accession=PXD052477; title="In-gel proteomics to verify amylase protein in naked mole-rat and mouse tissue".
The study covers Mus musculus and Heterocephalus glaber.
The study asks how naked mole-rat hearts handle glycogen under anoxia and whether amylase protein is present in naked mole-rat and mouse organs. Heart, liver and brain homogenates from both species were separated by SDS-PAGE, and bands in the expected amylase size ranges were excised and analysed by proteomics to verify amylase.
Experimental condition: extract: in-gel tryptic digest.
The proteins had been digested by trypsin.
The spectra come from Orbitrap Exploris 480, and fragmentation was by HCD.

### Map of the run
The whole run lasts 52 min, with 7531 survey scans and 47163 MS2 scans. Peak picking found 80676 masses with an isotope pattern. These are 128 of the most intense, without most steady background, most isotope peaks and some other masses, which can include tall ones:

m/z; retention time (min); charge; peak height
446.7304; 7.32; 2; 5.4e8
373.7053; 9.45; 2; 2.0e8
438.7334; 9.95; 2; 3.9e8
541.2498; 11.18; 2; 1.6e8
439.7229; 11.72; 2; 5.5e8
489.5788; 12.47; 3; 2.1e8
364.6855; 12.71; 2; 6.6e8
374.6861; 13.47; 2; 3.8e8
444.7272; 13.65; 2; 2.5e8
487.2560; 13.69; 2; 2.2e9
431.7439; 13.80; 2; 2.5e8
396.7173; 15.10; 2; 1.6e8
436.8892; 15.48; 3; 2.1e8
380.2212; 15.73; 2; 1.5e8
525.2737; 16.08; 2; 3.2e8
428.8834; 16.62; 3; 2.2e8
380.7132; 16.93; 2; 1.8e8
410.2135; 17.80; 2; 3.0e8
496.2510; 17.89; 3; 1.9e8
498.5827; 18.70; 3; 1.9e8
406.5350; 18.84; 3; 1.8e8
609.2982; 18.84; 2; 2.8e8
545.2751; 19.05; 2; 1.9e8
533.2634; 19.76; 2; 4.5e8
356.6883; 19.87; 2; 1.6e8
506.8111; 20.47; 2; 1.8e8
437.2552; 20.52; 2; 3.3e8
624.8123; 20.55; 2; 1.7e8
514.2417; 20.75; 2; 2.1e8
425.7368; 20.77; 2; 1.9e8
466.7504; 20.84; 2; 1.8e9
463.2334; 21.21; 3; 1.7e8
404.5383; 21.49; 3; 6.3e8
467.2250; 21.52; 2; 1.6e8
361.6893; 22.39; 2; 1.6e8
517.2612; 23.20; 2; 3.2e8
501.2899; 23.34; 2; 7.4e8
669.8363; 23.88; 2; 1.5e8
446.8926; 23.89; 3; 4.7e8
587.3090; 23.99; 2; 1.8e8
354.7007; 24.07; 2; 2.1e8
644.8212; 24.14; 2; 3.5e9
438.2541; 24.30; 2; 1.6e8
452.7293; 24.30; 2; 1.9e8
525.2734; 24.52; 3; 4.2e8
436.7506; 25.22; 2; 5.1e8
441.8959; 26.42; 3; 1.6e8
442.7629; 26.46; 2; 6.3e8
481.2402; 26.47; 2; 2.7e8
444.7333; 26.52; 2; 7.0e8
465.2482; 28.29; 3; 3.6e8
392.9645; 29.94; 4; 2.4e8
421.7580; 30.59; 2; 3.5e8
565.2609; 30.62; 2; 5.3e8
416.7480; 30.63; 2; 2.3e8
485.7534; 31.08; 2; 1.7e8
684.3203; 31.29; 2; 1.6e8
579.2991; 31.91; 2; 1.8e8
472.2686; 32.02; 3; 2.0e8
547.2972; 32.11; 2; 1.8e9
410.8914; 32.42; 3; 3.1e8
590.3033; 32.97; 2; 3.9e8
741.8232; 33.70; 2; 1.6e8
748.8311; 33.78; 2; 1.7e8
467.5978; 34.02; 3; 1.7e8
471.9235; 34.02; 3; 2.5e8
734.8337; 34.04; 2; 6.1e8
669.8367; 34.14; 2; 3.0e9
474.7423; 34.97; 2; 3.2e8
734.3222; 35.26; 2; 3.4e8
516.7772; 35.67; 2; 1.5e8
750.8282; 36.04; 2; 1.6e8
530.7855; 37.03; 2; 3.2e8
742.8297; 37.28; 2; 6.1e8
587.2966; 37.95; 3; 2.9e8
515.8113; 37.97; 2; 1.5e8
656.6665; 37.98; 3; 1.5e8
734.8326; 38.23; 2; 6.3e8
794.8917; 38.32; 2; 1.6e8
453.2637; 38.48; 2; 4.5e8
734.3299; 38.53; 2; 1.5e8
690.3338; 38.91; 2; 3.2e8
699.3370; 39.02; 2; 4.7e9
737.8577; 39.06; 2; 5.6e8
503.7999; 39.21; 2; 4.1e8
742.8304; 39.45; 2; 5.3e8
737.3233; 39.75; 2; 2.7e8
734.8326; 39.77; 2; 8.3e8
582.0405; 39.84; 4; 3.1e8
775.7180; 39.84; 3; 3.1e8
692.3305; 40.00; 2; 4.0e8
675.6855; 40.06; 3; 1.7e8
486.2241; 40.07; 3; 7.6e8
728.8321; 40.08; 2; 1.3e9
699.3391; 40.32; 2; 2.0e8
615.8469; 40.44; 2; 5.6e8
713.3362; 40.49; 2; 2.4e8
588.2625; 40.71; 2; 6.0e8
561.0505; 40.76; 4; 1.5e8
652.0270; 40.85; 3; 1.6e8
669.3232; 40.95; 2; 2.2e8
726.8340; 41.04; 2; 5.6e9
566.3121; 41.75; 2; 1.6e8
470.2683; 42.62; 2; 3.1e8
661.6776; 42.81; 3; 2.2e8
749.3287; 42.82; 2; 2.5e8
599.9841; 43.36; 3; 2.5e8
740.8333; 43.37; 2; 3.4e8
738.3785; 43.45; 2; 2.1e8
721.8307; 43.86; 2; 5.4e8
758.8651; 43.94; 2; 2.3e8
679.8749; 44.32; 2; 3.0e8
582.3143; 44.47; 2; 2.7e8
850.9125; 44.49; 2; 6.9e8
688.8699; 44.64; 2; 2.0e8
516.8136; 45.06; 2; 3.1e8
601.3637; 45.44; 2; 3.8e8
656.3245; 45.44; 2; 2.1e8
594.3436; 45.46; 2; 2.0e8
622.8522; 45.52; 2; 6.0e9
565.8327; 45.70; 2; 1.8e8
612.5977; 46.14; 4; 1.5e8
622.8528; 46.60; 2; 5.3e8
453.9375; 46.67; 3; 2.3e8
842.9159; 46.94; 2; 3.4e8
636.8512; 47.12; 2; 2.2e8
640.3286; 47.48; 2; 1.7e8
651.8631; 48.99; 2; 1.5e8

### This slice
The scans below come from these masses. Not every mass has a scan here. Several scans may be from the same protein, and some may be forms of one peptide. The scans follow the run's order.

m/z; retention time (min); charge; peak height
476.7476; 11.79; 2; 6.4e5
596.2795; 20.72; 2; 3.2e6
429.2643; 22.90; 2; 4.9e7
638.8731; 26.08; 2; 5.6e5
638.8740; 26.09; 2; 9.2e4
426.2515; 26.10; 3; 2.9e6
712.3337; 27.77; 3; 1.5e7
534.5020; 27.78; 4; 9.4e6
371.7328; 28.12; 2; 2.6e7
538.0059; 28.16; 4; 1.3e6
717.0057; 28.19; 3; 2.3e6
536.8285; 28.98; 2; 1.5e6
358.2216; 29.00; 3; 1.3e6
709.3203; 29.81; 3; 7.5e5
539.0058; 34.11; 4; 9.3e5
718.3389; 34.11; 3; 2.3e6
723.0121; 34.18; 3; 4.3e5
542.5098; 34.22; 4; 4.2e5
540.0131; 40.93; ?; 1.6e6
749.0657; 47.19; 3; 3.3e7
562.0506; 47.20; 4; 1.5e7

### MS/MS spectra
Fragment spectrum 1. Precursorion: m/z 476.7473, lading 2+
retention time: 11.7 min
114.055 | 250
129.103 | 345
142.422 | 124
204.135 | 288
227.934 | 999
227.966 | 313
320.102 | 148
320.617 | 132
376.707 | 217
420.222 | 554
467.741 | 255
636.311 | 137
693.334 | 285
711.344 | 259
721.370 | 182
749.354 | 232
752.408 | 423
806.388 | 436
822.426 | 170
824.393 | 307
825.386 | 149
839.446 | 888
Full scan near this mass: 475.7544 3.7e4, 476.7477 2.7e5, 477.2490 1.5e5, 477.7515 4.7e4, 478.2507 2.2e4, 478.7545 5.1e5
Peak annotations:
114.055,b1
129.103,y1-H2O
204.135,y2
376.707,y7(2+)
420.222,y8(2+)
467.741,parent-H2O(2+)
749.354,b7
752.408,y7
806.388,b8
822.426,y8-NH3
839.446,y8
Top hit: [Acetyl]-ASGTRYAGK
How sure: 65%
Protein: Dehydrogenase/reductase SDR family member 4 (HSD17B14, G5BAH2, Heterocephalus glaber), if the peptide is right

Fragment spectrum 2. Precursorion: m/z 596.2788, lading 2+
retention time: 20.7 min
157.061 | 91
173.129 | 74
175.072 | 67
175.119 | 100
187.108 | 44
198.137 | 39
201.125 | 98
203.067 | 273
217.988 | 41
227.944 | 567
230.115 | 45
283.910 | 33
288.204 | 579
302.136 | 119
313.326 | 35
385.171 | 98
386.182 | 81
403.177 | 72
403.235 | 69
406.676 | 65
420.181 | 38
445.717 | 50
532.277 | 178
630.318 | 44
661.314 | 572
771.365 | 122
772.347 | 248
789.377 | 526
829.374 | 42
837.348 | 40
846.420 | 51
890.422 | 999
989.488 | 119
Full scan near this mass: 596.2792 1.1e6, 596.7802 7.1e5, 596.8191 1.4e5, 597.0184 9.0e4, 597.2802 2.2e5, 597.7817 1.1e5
Peak annotations:
173.129,int VT-CO
175.072,a2
175.119,y1
201.125,int VT
203.067,b2
230.115,int TQ
288.204,y2
302.136,b3
385.171,b4-H2O
386.182,y6-H2O(2+)
403.177,b4
403.235,y3
445.717,y7(2+)
532.277,y4
661.314,y5
771.365,y6-H2O
772.347,y6-NH3
789.377,y6
890.422,y7
989.488,y8
Top hit: SDVTQEEDLR
How sure: 99%
Protein: Dehydrogenase/reductase SDR family member 4 (HSD17B14, G5BAH2, Heterocephalus glaber)

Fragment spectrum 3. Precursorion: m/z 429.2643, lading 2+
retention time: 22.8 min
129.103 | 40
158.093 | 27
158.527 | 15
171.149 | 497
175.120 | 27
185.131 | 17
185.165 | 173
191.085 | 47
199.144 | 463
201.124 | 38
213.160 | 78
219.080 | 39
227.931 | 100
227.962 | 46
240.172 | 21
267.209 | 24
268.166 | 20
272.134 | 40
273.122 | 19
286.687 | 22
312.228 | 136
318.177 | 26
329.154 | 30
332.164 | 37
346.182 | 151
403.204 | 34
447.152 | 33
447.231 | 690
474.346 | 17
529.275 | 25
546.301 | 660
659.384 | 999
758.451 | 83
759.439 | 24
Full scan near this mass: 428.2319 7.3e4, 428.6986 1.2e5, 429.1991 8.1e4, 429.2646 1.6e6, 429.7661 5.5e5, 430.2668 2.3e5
Peak annotations:
158.093,y1-NH3
171.149,a2
175.120,y1
185.165,int VI-CO
199.144,b2
201.124,int VT
213.160,int VI
272.134,y3-NH3
312.228,b3
329.154,y4-NH3
346.182,y4
447.231,y5
529.275,y6-NH3
546.301,y6
659.384,y7
758.451,y8
Top hit: VVIVTGGGR
How sure: 99%
Protein: Dehydrogenase/reductase SDR family member 4 (HSD17B14, G5BAH2, Heterocephalus glaber)

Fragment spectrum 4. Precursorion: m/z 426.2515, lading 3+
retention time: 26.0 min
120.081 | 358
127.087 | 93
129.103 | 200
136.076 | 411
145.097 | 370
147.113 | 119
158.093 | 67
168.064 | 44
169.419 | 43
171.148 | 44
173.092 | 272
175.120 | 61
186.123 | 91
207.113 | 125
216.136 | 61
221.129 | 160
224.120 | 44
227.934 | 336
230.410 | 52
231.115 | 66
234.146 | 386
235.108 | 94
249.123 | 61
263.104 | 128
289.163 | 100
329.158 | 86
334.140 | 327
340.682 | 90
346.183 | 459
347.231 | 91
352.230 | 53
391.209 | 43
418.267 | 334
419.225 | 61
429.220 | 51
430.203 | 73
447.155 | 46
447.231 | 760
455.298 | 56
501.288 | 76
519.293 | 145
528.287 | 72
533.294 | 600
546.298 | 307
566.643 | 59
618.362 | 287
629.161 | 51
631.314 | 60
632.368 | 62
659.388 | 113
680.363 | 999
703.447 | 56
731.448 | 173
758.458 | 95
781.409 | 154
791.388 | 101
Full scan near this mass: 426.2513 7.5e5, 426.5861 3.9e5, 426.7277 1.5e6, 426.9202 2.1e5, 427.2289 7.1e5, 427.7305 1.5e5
Against scan 3, this peptide measures about 419.22 Da heavier. The peaks in common include that scan's y1, y4, y5, y6, y7 and y8. Moved by the same mass: scan 3's b2 to 618.362 (b6 here), b3 to 731.448 (b7 here).
Peak annotations:
136.076,immonium Y
158.093,y1-NH3
175.120,y1
207.113,a2
224.120,y5(2+)
235.108,b2
289.163,y3
329.158,y4-NH3
346.183,y4
429.220,y5-H2O
430.203,y5-NH3
447.231,y5
501.288,b5-H2O
519.293,b5
528.287,y6-H2O
546.298,y6
618.362,b6
659.388,y7
703.447,a7
731.448,b7
758.458,y8
Top hit: YAGKVVIVTGGGR
How sure: 99%
Protein: Dehydrogenase/reductase SDR family member 4 (HSD17B14, G5BAH2, Heterocephalus glaber)
Probable second peptide in the scan: ATFDAISK (2+), giving y1 147.113, b2 173.092, y2 234.146, y3 347.231, y4 418.267, y5 533.294, y6 680.363, y7 781.409

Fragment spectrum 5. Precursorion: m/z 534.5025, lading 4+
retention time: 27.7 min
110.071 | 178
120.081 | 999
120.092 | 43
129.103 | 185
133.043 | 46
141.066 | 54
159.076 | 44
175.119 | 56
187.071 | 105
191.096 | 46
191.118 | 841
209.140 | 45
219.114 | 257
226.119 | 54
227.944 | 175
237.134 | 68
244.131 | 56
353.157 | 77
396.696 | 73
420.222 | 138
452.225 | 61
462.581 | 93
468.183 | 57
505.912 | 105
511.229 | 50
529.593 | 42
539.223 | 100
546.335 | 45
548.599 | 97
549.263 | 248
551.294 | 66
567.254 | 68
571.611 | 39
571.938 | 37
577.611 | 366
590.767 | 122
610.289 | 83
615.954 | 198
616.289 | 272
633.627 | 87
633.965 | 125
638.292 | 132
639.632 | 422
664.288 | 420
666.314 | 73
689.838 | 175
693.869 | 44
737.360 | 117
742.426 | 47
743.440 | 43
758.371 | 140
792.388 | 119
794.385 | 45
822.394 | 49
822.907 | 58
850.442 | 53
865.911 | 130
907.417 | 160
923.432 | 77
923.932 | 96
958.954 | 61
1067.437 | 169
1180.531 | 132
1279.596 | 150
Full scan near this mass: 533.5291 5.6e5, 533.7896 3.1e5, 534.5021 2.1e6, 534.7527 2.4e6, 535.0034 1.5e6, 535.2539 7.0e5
Peak annotations:
110.071,immonium H
120.081,immonium F
133.043,immonium C(cam)
141.066,int SA-H2O
159.076,int SA
175.119,y1
187.071,int AD
191.118,a2
209.140,int HV-CO
219.114,b2
237.134,int HV
244.131,int DK
353.157,int SGAH
396.696,y7(2+)
420.222,y4
505.912,y13(3+)
529.593,y14(3+)
548.599,y15(3+)
549.263,y5
577.611,y16(3+)
590.767,y10(2+)
615.954,y17(3+)
616.289,y17(3+) isotope
639.632,y18(3+)
664.288,y6
689.838,y12(2+)
758.371,y13(2+)
792.388,y7
822.394,y15(2+)
865.911,y16(2+)
907.417,y8
923.432,y17(2+)
923.932,y17(2+) isotope
958.954,y18(2+)
1067.437,y9
1180.531,y10
1279.596,y11
Top hit: AFADSGAHVVIC[Carbamidomethyl]DKDESSAR
How sure: 99%
Protein: Dehydrogenase/reductase SDR family member 4 (HSD17B14, G5BAH2, Heterocephalus glaber)

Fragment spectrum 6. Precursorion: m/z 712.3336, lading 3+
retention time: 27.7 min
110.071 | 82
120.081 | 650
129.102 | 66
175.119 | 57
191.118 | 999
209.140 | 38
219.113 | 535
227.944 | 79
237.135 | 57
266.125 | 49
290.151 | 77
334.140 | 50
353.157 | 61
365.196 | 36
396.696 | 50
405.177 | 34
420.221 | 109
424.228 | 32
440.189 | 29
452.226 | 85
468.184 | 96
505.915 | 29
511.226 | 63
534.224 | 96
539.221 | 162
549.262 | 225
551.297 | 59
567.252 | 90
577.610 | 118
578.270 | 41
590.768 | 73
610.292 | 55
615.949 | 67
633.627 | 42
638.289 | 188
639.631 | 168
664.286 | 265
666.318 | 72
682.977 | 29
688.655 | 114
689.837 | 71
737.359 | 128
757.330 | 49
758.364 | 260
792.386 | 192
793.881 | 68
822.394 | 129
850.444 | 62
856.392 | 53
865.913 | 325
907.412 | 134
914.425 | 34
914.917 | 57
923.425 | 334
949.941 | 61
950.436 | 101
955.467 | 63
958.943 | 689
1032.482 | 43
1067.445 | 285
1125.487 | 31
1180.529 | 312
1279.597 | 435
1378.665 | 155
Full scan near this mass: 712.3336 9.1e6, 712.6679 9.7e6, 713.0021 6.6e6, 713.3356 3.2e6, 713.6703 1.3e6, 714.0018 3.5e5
The same neutral mass as scan 5, at another charge and at about the same time. Shared peaks include that scan's y12(2+), y13(2+), y15(2+), y16(2+), y17(2+), y17(3+), y18(2+) and y18(3+).
Peak annotations:
110.071,immonium H
120.081,immonium F
175.119,y1
191.118,a2
209.140,int HV-CO
219.113,b2
237.135,int HV
266.125,int GAH
290.151,b3
334.140,int FAD
353.157,int SGAH
365.196,int GAHV
396.696,y7(2+)
405.177,b4
420.221,y4
534.224,y9(2+)
549.262,y5
590.768,y10(2+)
615.949,y17(3+)
639.631,y18(3+)
664.286,y6
688.655,y19(3+)
689.837,y12(2+)
757.330,b8
758.364,y13(2+)
792.386,y7
822.394,y15(2+)
856.392,b9
865.913,y16(2+)
907.412,y8
914.425,y17-H2O(2+)
914.917,y17-NH3(2+)
923.425,y17(2+)
949.941,y18-H2O(2+)
950.436,y18-NH3(2+)
955.467,b10
958.943,y18(2+)
1032.482,y19(2+)
1067.445,y9
1180.529,y10
1279.597,y11
1378.665,y12
Top hit: AFADSGAHVVIC[Carbamidomethyl]DKDESSAR
How sure: 99%
Protein: Dehydrogenase/reductase SDR family member 4 (HSD17B14, G5BAH2, Heterocephalus glaber)

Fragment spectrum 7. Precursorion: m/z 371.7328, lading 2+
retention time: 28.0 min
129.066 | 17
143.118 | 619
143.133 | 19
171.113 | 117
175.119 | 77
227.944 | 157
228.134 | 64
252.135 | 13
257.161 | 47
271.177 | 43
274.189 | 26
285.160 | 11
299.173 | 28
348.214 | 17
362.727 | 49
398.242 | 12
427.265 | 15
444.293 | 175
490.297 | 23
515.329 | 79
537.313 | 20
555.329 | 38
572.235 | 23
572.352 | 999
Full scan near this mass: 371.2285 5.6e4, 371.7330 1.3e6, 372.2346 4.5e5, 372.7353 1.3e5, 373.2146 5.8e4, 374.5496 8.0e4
Peak annotations:
129.066,int GA
143.118,a2
171.113,b2
175.119,y1
228.134,b3
257.161,y2-NH3
271.177,a4
274.189,y2
299.173,b4
362.727,parent-H2O(2+)
427.265,y4-NH3
444.293,y4
515.329,y5
555.329,y6-NH3
572.352,y6
Top hit: GIGAGIVR
How sure: 95%
Protein: Dehydrogenase/reductase SDR family member 4 (HSD17B14, G5BAH2, Heterocephalus glaber)

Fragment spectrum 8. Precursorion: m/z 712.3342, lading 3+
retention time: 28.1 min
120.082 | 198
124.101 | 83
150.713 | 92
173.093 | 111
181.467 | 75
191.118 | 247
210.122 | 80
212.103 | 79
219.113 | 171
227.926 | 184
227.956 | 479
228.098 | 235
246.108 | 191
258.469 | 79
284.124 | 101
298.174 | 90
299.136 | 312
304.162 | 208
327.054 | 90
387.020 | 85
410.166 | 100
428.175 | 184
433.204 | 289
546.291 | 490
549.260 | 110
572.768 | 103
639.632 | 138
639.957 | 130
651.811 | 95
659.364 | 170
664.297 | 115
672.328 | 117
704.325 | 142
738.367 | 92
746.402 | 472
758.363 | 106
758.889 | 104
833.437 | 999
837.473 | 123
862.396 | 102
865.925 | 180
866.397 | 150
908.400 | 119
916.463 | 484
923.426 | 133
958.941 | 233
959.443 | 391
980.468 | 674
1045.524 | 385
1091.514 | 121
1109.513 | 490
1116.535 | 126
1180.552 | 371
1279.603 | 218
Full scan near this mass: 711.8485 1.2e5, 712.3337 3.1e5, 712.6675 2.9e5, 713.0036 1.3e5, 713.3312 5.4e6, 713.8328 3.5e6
The same neutral mass as scan 5, in a different charge state and at about the same time. Recurring here: that scan's y5, y6, y11, y13(2+), y16(2+), y17(2+), y18(2+) and y18(3+).
Peak annotations:
120.082,immonium F
191.118,a2
219.113,b2
549.260,y5
639.632,y18(3+)
664.297,y6
758.363,y13(2+)
865.925,y16(2+)
923.426,y17(2+)
958.941,y18(2+)
959.443,y18(2+) isotope
1279.603,y11
Top hit: AFADSGAHVVIC[Carbamidomethyl]DKDESSAR
How sure: 90%
Protein: Dehydrogenase/reductase SDR family member 4 (HSD17B14, G5BAH2, Heterocephalus glaber)
Probable second peptide in the scan: SGTAEM[Oxidation]SSILEER (2+), giving b3 246.108, y2 304.162, y3 433.204, y4 546.291, y6 746.402, y7 833.437, y8 980.468, y9 1109.513, y10 1180.552

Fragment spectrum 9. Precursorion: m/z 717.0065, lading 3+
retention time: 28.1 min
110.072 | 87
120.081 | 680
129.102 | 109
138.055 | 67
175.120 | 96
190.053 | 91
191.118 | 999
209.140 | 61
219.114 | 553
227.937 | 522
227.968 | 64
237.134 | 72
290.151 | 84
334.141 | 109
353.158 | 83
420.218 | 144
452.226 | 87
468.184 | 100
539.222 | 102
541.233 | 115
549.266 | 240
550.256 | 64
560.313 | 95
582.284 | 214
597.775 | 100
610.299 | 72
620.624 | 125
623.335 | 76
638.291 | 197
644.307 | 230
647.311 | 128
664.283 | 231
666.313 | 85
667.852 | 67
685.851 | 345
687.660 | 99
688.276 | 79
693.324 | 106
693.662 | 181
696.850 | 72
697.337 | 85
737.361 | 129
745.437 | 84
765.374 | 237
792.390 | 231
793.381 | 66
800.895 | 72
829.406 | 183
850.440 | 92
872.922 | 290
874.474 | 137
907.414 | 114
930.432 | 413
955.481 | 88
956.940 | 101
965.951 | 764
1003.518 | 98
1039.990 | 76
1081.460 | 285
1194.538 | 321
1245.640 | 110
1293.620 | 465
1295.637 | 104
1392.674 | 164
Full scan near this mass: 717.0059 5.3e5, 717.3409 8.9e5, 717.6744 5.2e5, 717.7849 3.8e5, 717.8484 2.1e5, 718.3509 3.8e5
Relative to scan 5, the neutral mass is about 14.02 Da heavier. Recurring here: that scan's b2, y1, y4, y5, y7 and y8. Shifted by that mass, divided by the ion's charge: that scan's y9 to 1081.460, y10 to 1194.538, y10(2+) to 597.775, y11 to 1293.620, y12(2+) to 696.850.
Peak annotations:
110.072,immonium H
120.081,immonium F
175.120,y1
191.118,a2
209.140,int HV-CO
219.114,b2
237.134,int HV
290.151,b3
334.141,int FAD
353.158,int SGAH
420.218,y4
541.233,y9(2+)
549.266,y5
597.775,y10(2+)
620.624,y17(3+)
644.307,y18(3+)
647.311,y11(2+)
693.324,y19(3+)
693.662,y19(3+) isotope
696.850,y12(2+)
765.374,y13(2+)
792.390,y7
800.895,y14(2+)
829.406,y15(2+)
872.922,y16(2+)
907.414,y8
930.432,y17(2+)
956.940,y18-H2O(2+)
965.951,y18(2+)
1081.460,y9
1194.538,y10
1293.620,y11
1392.674,y12
Top hit: AFADSGAHVVIC[Propionamide]DKDESSAR
How sure: 90%
Protein: Dehydrogenase/reductase SDR family member 4 (HSD17B14, G5BAH2, Heterocephalus glaber)

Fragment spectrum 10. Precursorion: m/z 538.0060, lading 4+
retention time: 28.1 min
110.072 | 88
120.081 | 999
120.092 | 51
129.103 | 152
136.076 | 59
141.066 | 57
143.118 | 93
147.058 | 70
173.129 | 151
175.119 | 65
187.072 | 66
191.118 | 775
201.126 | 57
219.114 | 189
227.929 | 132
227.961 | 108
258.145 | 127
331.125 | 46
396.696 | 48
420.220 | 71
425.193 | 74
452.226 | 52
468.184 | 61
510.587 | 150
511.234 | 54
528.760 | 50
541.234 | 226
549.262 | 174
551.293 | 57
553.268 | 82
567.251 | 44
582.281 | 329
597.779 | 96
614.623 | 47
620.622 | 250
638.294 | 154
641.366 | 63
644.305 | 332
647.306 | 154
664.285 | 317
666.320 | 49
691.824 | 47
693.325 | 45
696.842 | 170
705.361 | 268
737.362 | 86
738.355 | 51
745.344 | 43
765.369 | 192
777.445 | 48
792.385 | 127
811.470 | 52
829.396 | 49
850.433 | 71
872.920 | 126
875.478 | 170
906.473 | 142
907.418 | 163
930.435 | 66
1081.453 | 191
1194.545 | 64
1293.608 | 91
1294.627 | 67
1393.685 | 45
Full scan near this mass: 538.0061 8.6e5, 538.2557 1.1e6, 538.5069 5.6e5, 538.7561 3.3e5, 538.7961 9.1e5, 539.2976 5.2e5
Same neutral mass as scan 9, in a different charge state and at about the same time. The peaks in common include scan 9's y12(2+), y13(2+), y15(2+), y16(2+), y17(2+), y17(3+), y18(3+) and y19(3+).
Peak annotations:
110.072,immonium H
120.081,immonium F
175.119,y1
187.072,int AD
191.118,a2
219.114,b2
331.125,int ADSG
396.696,y7(2+)
420.220,y4
510.587,y13(3+)
541.234,y9(2+)
549.262,y5
553.268,y15(3+)
582.281,y16(3+)
597.779,y10(2+)
620.622,y17(3+)
638.294,y11-H2O(2+)
644.305,y18(3+)
647.306,y11(2+)
664.285,y6
693.325,y19(3+)
696.842,y12(2+)
765.369,y13(2+)
792.385,y7
829.396,y15(2+)
872.920,y16(2+)
907.418,y8
930.435,y17(2+)
1081.453,y9
1194.545,y10
1293.608,y11
Top hit: AFADSGAHVVIC[Propionamide]DKDESSAR
How sure: 90%
Protein: Dehydrogenase/reductase SDR family member 4 (HSD17B14, G5BAH2, Heterocephalus glaber)

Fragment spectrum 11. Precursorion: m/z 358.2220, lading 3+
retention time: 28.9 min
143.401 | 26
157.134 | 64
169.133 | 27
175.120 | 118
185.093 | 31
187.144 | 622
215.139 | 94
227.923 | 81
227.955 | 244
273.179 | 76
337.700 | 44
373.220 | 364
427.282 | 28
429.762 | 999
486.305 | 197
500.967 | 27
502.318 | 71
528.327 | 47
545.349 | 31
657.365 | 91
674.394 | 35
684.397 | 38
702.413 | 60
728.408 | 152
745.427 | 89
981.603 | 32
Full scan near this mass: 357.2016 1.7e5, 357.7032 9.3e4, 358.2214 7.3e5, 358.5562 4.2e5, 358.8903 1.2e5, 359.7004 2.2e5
Peak annotations:
175.120,y1
187.144,a2
215.139,b2
273.179,y4(2+)
337.700,y5(2+)
373.220,y6(2+)
427.282,y3-NH3
429.762,y7(2+)
486.305,y8(2+)
528.327,y4-NH3
545.349,y4
657.365,y5-NH3
674.394,y5
728.408,y6-NH3
745.427,y6
Top hit: TLIAETIRR
How sure: 99%
Protein: Dehydrogenase/reductase SDR family member 4 (HSD17B14, G5BAH2, Heterocephalus glaber)

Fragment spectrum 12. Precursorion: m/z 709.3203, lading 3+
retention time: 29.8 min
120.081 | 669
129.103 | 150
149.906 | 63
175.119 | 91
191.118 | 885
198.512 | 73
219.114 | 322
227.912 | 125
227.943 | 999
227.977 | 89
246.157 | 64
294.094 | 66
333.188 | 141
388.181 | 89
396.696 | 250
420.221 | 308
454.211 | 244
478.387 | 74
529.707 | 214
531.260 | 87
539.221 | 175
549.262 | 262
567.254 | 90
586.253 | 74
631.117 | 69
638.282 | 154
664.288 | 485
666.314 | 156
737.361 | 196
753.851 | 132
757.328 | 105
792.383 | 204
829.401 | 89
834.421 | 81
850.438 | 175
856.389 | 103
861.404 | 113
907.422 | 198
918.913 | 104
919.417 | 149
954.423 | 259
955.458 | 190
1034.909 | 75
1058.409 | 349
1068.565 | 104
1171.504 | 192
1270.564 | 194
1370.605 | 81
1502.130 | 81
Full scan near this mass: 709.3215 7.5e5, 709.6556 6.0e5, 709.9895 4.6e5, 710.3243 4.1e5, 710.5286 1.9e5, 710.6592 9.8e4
Against scan 6, the neutral mass is about 9.04 Da lighter. The peaks in common include that scan's b10, y1, y4, y5, y6, y7, y7(2+) and y8. Moved by the same mass, divided by the ion's charge: that scan's y9 to 1058.409, y9(2+) to 529.707, y10 to 1171.504, y10(2+) to 586.253, y11 to 1270.564.
Peak annotations:
120.081,immonium F
175.119,y1
191.118,a2
219.114,b2
246.157,y2
333.188,y3
388.181,y7-NH3(2+)
396.696,y7(2+)
420.221,y4
454.211,y8(2+)
529.707,y9(2+)
531.260,y5-H2O
549.262,y5
586.253,y10(2+)
664.288,y6
753.851,y13(2+)
757.328,b8
792.383,y7
856.389,b9
861.404,y16(2+)
907.422,y8
918.913,y17(2+)
919.417,y17(2+) isotope
954.423,y18(2+)
955.458,b10
1058.409,y9
1068.565,b11
1171.504,y10
1270.564,y11
Top hit: AFADSGAHVVIC[Trioxidation]DKDESSAR
How sure: 90%
Protein: Dehydrogenase/reductase SDR family member 4 (HSD17B14, G5BAH2, Heterocephalus glaber)

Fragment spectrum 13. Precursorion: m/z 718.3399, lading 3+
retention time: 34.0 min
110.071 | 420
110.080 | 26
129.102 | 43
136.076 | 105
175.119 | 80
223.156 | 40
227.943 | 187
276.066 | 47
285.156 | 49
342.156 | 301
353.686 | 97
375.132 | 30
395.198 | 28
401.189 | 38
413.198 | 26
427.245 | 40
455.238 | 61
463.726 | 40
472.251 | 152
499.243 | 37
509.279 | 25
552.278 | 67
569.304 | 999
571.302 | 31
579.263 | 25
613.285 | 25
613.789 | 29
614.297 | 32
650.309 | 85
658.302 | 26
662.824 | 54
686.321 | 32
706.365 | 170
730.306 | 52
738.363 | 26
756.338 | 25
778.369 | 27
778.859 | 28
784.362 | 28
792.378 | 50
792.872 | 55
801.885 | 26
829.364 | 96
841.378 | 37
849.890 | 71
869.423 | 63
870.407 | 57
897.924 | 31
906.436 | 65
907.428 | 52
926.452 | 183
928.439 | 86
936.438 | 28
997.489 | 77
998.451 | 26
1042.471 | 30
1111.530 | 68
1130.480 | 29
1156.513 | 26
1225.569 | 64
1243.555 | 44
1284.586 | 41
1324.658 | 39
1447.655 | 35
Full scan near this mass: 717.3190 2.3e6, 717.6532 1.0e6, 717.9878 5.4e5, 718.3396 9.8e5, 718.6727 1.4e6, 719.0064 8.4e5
Peak annotations:
110.071,immonium H
136.076,immonium Y
175.119,y1
276.066,int DC[Carbamidomethyl]
285.156,y5(2+)
342.156,b3
353.686,y6(2+)
375.132,int DC[Carbamidomethyl]V
427.245,a4
455.238,b4
463.726,y8(2+)
472.251,y4
499.243,y9(2+)
552.278,y5-NH3
569.304,y5
613.285,y11(2+)
613.789,y11(2+) isotope
650.309,y17(3+)
662.824,y12(2+)
706.365,y6
730.306,b6
792.378,y14(2+)
829.364,b7
841.378,b15(2+)
849.890,y15(2+)
869.423,y7
897.924,y16-NH3(2+)
906.436,y16(2+)
926.452,y8
928.439,b8
997.489,y9
1042.471,b9
1111.530,y10
1156.513,b10
1225.569,y11
1284.586,b12
1324.658,y12
1447.655,b13
Top hit: FGHLDC[Carbamidomethyl]VVNNAGYHPPAER
How sure: 99%
Protein: Dehydrogenase/reductase SDR family member 4 (HSD17B14, G5BAH2, Heterocephalus glaber)

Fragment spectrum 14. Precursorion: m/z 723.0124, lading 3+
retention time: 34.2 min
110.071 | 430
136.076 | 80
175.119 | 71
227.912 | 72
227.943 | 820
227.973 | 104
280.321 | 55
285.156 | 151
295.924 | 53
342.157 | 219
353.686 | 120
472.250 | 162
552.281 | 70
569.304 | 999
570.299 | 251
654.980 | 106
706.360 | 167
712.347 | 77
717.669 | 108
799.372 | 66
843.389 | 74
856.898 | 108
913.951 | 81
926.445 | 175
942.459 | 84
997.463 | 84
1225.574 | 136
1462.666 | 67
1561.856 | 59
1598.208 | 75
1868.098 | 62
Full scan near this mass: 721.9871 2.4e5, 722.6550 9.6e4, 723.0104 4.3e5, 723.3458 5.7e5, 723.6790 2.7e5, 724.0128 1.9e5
Compared with scan 13, the neutral mass is about 14.02 Da heavier. Recurring here: scan 13's y1, y4, y5, y5(2+), y6, y6(2+), y8 and y11. Moved by the same mass, divided by the ion's charge: scan 13's b7 to 843.389, b8 to 942.459, y14(2+) to 799.372, y15(2+) to 856.898, y17(3+) to 654.980.
Peak annotations:
110.071,immonium H
136.076,immonium Y
175.119,y1
285.156,y5(2+)
342.157,b3
353.686,y6(2+)
472.250,y4
552.281,y5-NH3
569.304,y5
654.980,y17(3+)
706.360,y6
712.347,y13(2+)
799.372,y14(2+)
843.389,b7
856.898,y15(2+)
926.445,y8
942.459,b8
1225.574,y11
Top hit: FGHLDC[Propionamide]VVNNAGYHPPAER
How sure: 90%
Protein: Dehydrogenase/reductase SDR family member 4 (HSD17B14, G5BAH2, Heterocephalus glaber)

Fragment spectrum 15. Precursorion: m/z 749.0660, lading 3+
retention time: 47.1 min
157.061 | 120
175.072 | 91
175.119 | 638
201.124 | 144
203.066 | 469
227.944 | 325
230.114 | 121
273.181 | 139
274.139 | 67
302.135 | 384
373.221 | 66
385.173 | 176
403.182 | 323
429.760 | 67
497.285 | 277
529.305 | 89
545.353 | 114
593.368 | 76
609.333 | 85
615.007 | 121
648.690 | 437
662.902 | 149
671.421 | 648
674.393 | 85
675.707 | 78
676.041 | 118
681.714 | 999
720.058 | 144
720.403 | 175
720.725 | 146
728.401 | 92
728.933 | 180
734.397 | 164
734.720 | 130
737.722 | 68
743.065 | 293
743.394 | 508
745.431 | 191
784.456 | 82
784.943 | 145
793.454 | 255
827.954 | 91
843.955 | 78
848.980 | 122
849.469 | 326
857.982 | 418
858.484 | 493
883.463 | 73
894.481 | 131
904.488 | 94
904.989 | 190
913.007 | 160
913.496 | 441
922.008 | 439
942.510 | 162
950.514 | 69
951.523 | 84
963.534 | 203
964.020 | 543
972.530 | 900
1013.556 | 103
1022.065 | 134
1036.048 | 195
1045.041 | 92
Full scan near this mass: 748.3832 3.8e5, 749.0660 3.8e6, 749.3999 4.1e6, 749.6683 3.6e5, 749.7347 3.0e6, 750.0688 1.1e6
Against scan 2, the neutral mass is about 1053.63 Da heavier. Recurring here: scan 2's b2, b3, b4 and y1. Moved by the same mass, divided by the ion's charge: scan 2's y7(2+) to 972.530 (y16(2+) here).
Peak annotations:
175.072,a2
175.119,y1
201.124,int VT
203.066,b2
230.114,int TQ
273.181,y4(2+)
274.139,a3
302.135,b3
373.221,y6(2+)
385.173,b4-H2O
403.182,b4
429.760,y7(2+)
545.353,y4
648.690,y16(3+)
662.902,y11-NH3(2+)
671.421,y11(2+)
674.393,y5
681.714,y17(3+)
720.058,y18(3+)
728.401,y6-NH3
728.933,y12(2+)
743.065,parent-H2O(3+)
743.394,parent-NH3(3+)
745.431,y6
784.456,y13-H2O(2+)
784.943,y13-NH3(2+)
793.454,y13(2+)
848.980,y14-H2O(2+)
849.469,y14-NH3(2+)
857.982,y14(2+)
858.484,y14(2+) isotope
913.007,y15-H2O(2+)
913.496,y15-NH3(2+)
922.008,y15(2+)
963.534,y16-H2O(2+)
964.020,y16-NH3(2+)
972.530,y16(2+)
1013.556,y17-NH3(2+)
1022.065,y17(2+)
1036.048,b18(2+)
Top hit: SDVTQEEDLRTLIAETIRR
How sure: 99%
Protein: Dehydrogenase/reductase SDR family member 4 (HSD17B14, G5BAH2, Heterocephalus glaber)

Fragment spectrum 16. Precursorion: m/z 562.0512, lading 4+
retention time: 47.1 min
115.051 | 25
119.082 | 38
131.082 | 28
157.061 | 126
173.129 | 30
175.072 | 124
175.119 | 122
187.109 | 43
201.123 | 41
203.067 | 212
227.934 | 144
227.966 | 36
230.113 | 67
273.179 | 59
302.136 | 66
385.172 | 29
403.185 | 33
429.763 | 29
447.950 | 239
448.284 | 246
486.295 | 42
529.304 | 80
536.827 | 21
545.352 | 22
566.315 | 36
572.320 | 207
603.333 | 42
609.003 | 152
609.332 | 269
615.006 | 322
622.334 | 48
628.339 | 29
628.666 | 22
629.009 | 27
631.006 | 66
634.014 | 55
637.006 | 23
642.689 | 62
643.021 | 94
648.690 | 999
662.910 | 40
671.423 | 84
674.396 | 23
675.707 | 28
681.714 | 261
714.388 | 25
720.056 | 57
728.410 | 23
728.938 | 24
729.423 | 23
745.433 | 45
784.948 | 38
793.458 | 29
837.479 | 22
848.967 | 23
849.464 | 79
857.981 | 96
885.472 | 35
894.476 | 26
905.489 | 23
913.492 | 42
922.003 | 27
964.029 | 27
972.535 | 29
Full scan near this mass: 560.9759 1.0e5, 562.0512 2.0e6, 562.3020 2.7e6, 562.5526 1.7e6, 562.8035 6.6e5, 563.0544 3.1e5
The same neutral mass as scan 15, in a different charge state and at about the same time. Shared peaks include that scan's y12(2+), y13(2+), y14(2+), y15(2+), y16(2+), y16(3+), y17(3+) and y18(3+).
Peak annotations:
173.129,int VT-CO
175.072,a2
175.119,y1
201.123,int VT
203.067,b2
230.113,int TQ
273.179,y4(2+)
302.136,b3
385.172,b4-H2O
403.185,b4
429.763,y7(2+)
447.950,y11(3+)
448.284,y11(3+) isotope
529.304,y13(3+)
536.827,y9(2+)
545.352,y4
572.320,y14(3+)
615.006,y15(3+)
648.690,y16(3+)
662.910,y11-NH3(2+)
671.423,y11(2+)
674.396,y5
681.714,y17(3+)
720.056,y18(3+)
728.410,y6-NH3
728.938,y12(2+)
745.433,y6
784.948,y13-NH3(2+)
793.458,y13(2+)
848.967,y14-H2O(2+)
849.464,y14-NH3(2+)
857.981,y14(2+)
913.492,y15-NH3(2+)
922.003,y15(2+)
964.029,y16-NH3(2+)
972.535,y16(2+)
Top hit: SDVTQEEDLRTLIAETIRR
How sure: 99%
Protein: Dehydrogenase/reductase SDR family member 4 (HSD17B14, G5BAH2, Heterocephalus glaber)

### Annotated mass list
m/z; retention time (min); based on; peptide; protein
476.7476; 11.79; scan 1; [Acetyl]-ASGTRYAGK (uncertain); HSD17B14, if the peptide is right
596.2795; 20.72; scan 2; SDVTQEEDLR; HSD17B14
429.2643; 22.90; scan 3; VVIVTGGGR; HSD17B14
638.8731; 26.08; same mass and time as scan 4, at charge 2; YAGKVVIVTGGGR; HSD17B14
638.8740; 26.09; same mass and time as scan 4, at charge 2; YAGKVVIVTGGGR; HSD17B14
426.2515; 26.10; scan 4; YAGKVVIVTGGGR; HSD17B14
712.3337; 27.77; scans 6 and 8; AFADSGAHVVIC[Carbamidomethyl]DKDESSAR; HSD17B14
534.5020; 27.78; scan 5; AFADSGAHVVIC[Carbamidomethyl]DKDESSAR; HSD17B14
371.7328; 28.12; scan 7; GIGAGIVR; HSD17B14
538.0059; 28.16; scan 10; AFADSGAHVVIC[Propionamide]DKDESSAR; HSD17B14
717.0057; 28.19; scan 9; AFADSGAHVVIC[Propionamide]DKDESSAR; HSD17B14
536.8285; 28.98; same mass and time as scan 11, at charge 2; TLIAETIRR; HSD17B14
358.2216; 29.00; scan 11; TLIAETIRR; HSD17B14
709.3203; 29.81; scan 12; AFADSGAHVVIC[Trioxidation]DKDESSAR; HSD17B14
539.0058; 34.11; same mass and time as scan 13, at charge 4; FGHLDC[Carbamidomethyl]VVNNAGYHPPAER; HSD17B14
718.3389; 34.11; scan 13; FGHLDC[Carbamidomethyl]VVNNAGYHPPAER; HSD17B14
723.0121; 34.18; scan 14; FGHLDC[Propionamide]VVNNAGYHPPAER; HSD17B14
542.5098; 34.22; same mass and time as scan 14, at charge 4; FGHLDC[Propionamide]VVNNAGYHPPAER; HSD17B14
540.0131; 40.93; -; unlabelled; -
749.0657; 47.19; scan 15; SDVTQEEDLRTLIAETIRR; HSD17B14
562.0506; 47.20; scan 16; SDVTQEEDLRTLIAETIRR; HSD17B14

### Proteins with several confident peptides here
- Scans 2, 3, 4, 5, 6, 7, 8, 9, 10, 11, 12, 13, 14, 15 and 16: 8 peptides of Dehydrogenase/reductase SDR family member 4 (HSD17B14, G5BAH2, Heterocephalus glaber). These scans cover residues 7-47 and 61-98 of its 274 residues. Scan 1 may belong here too.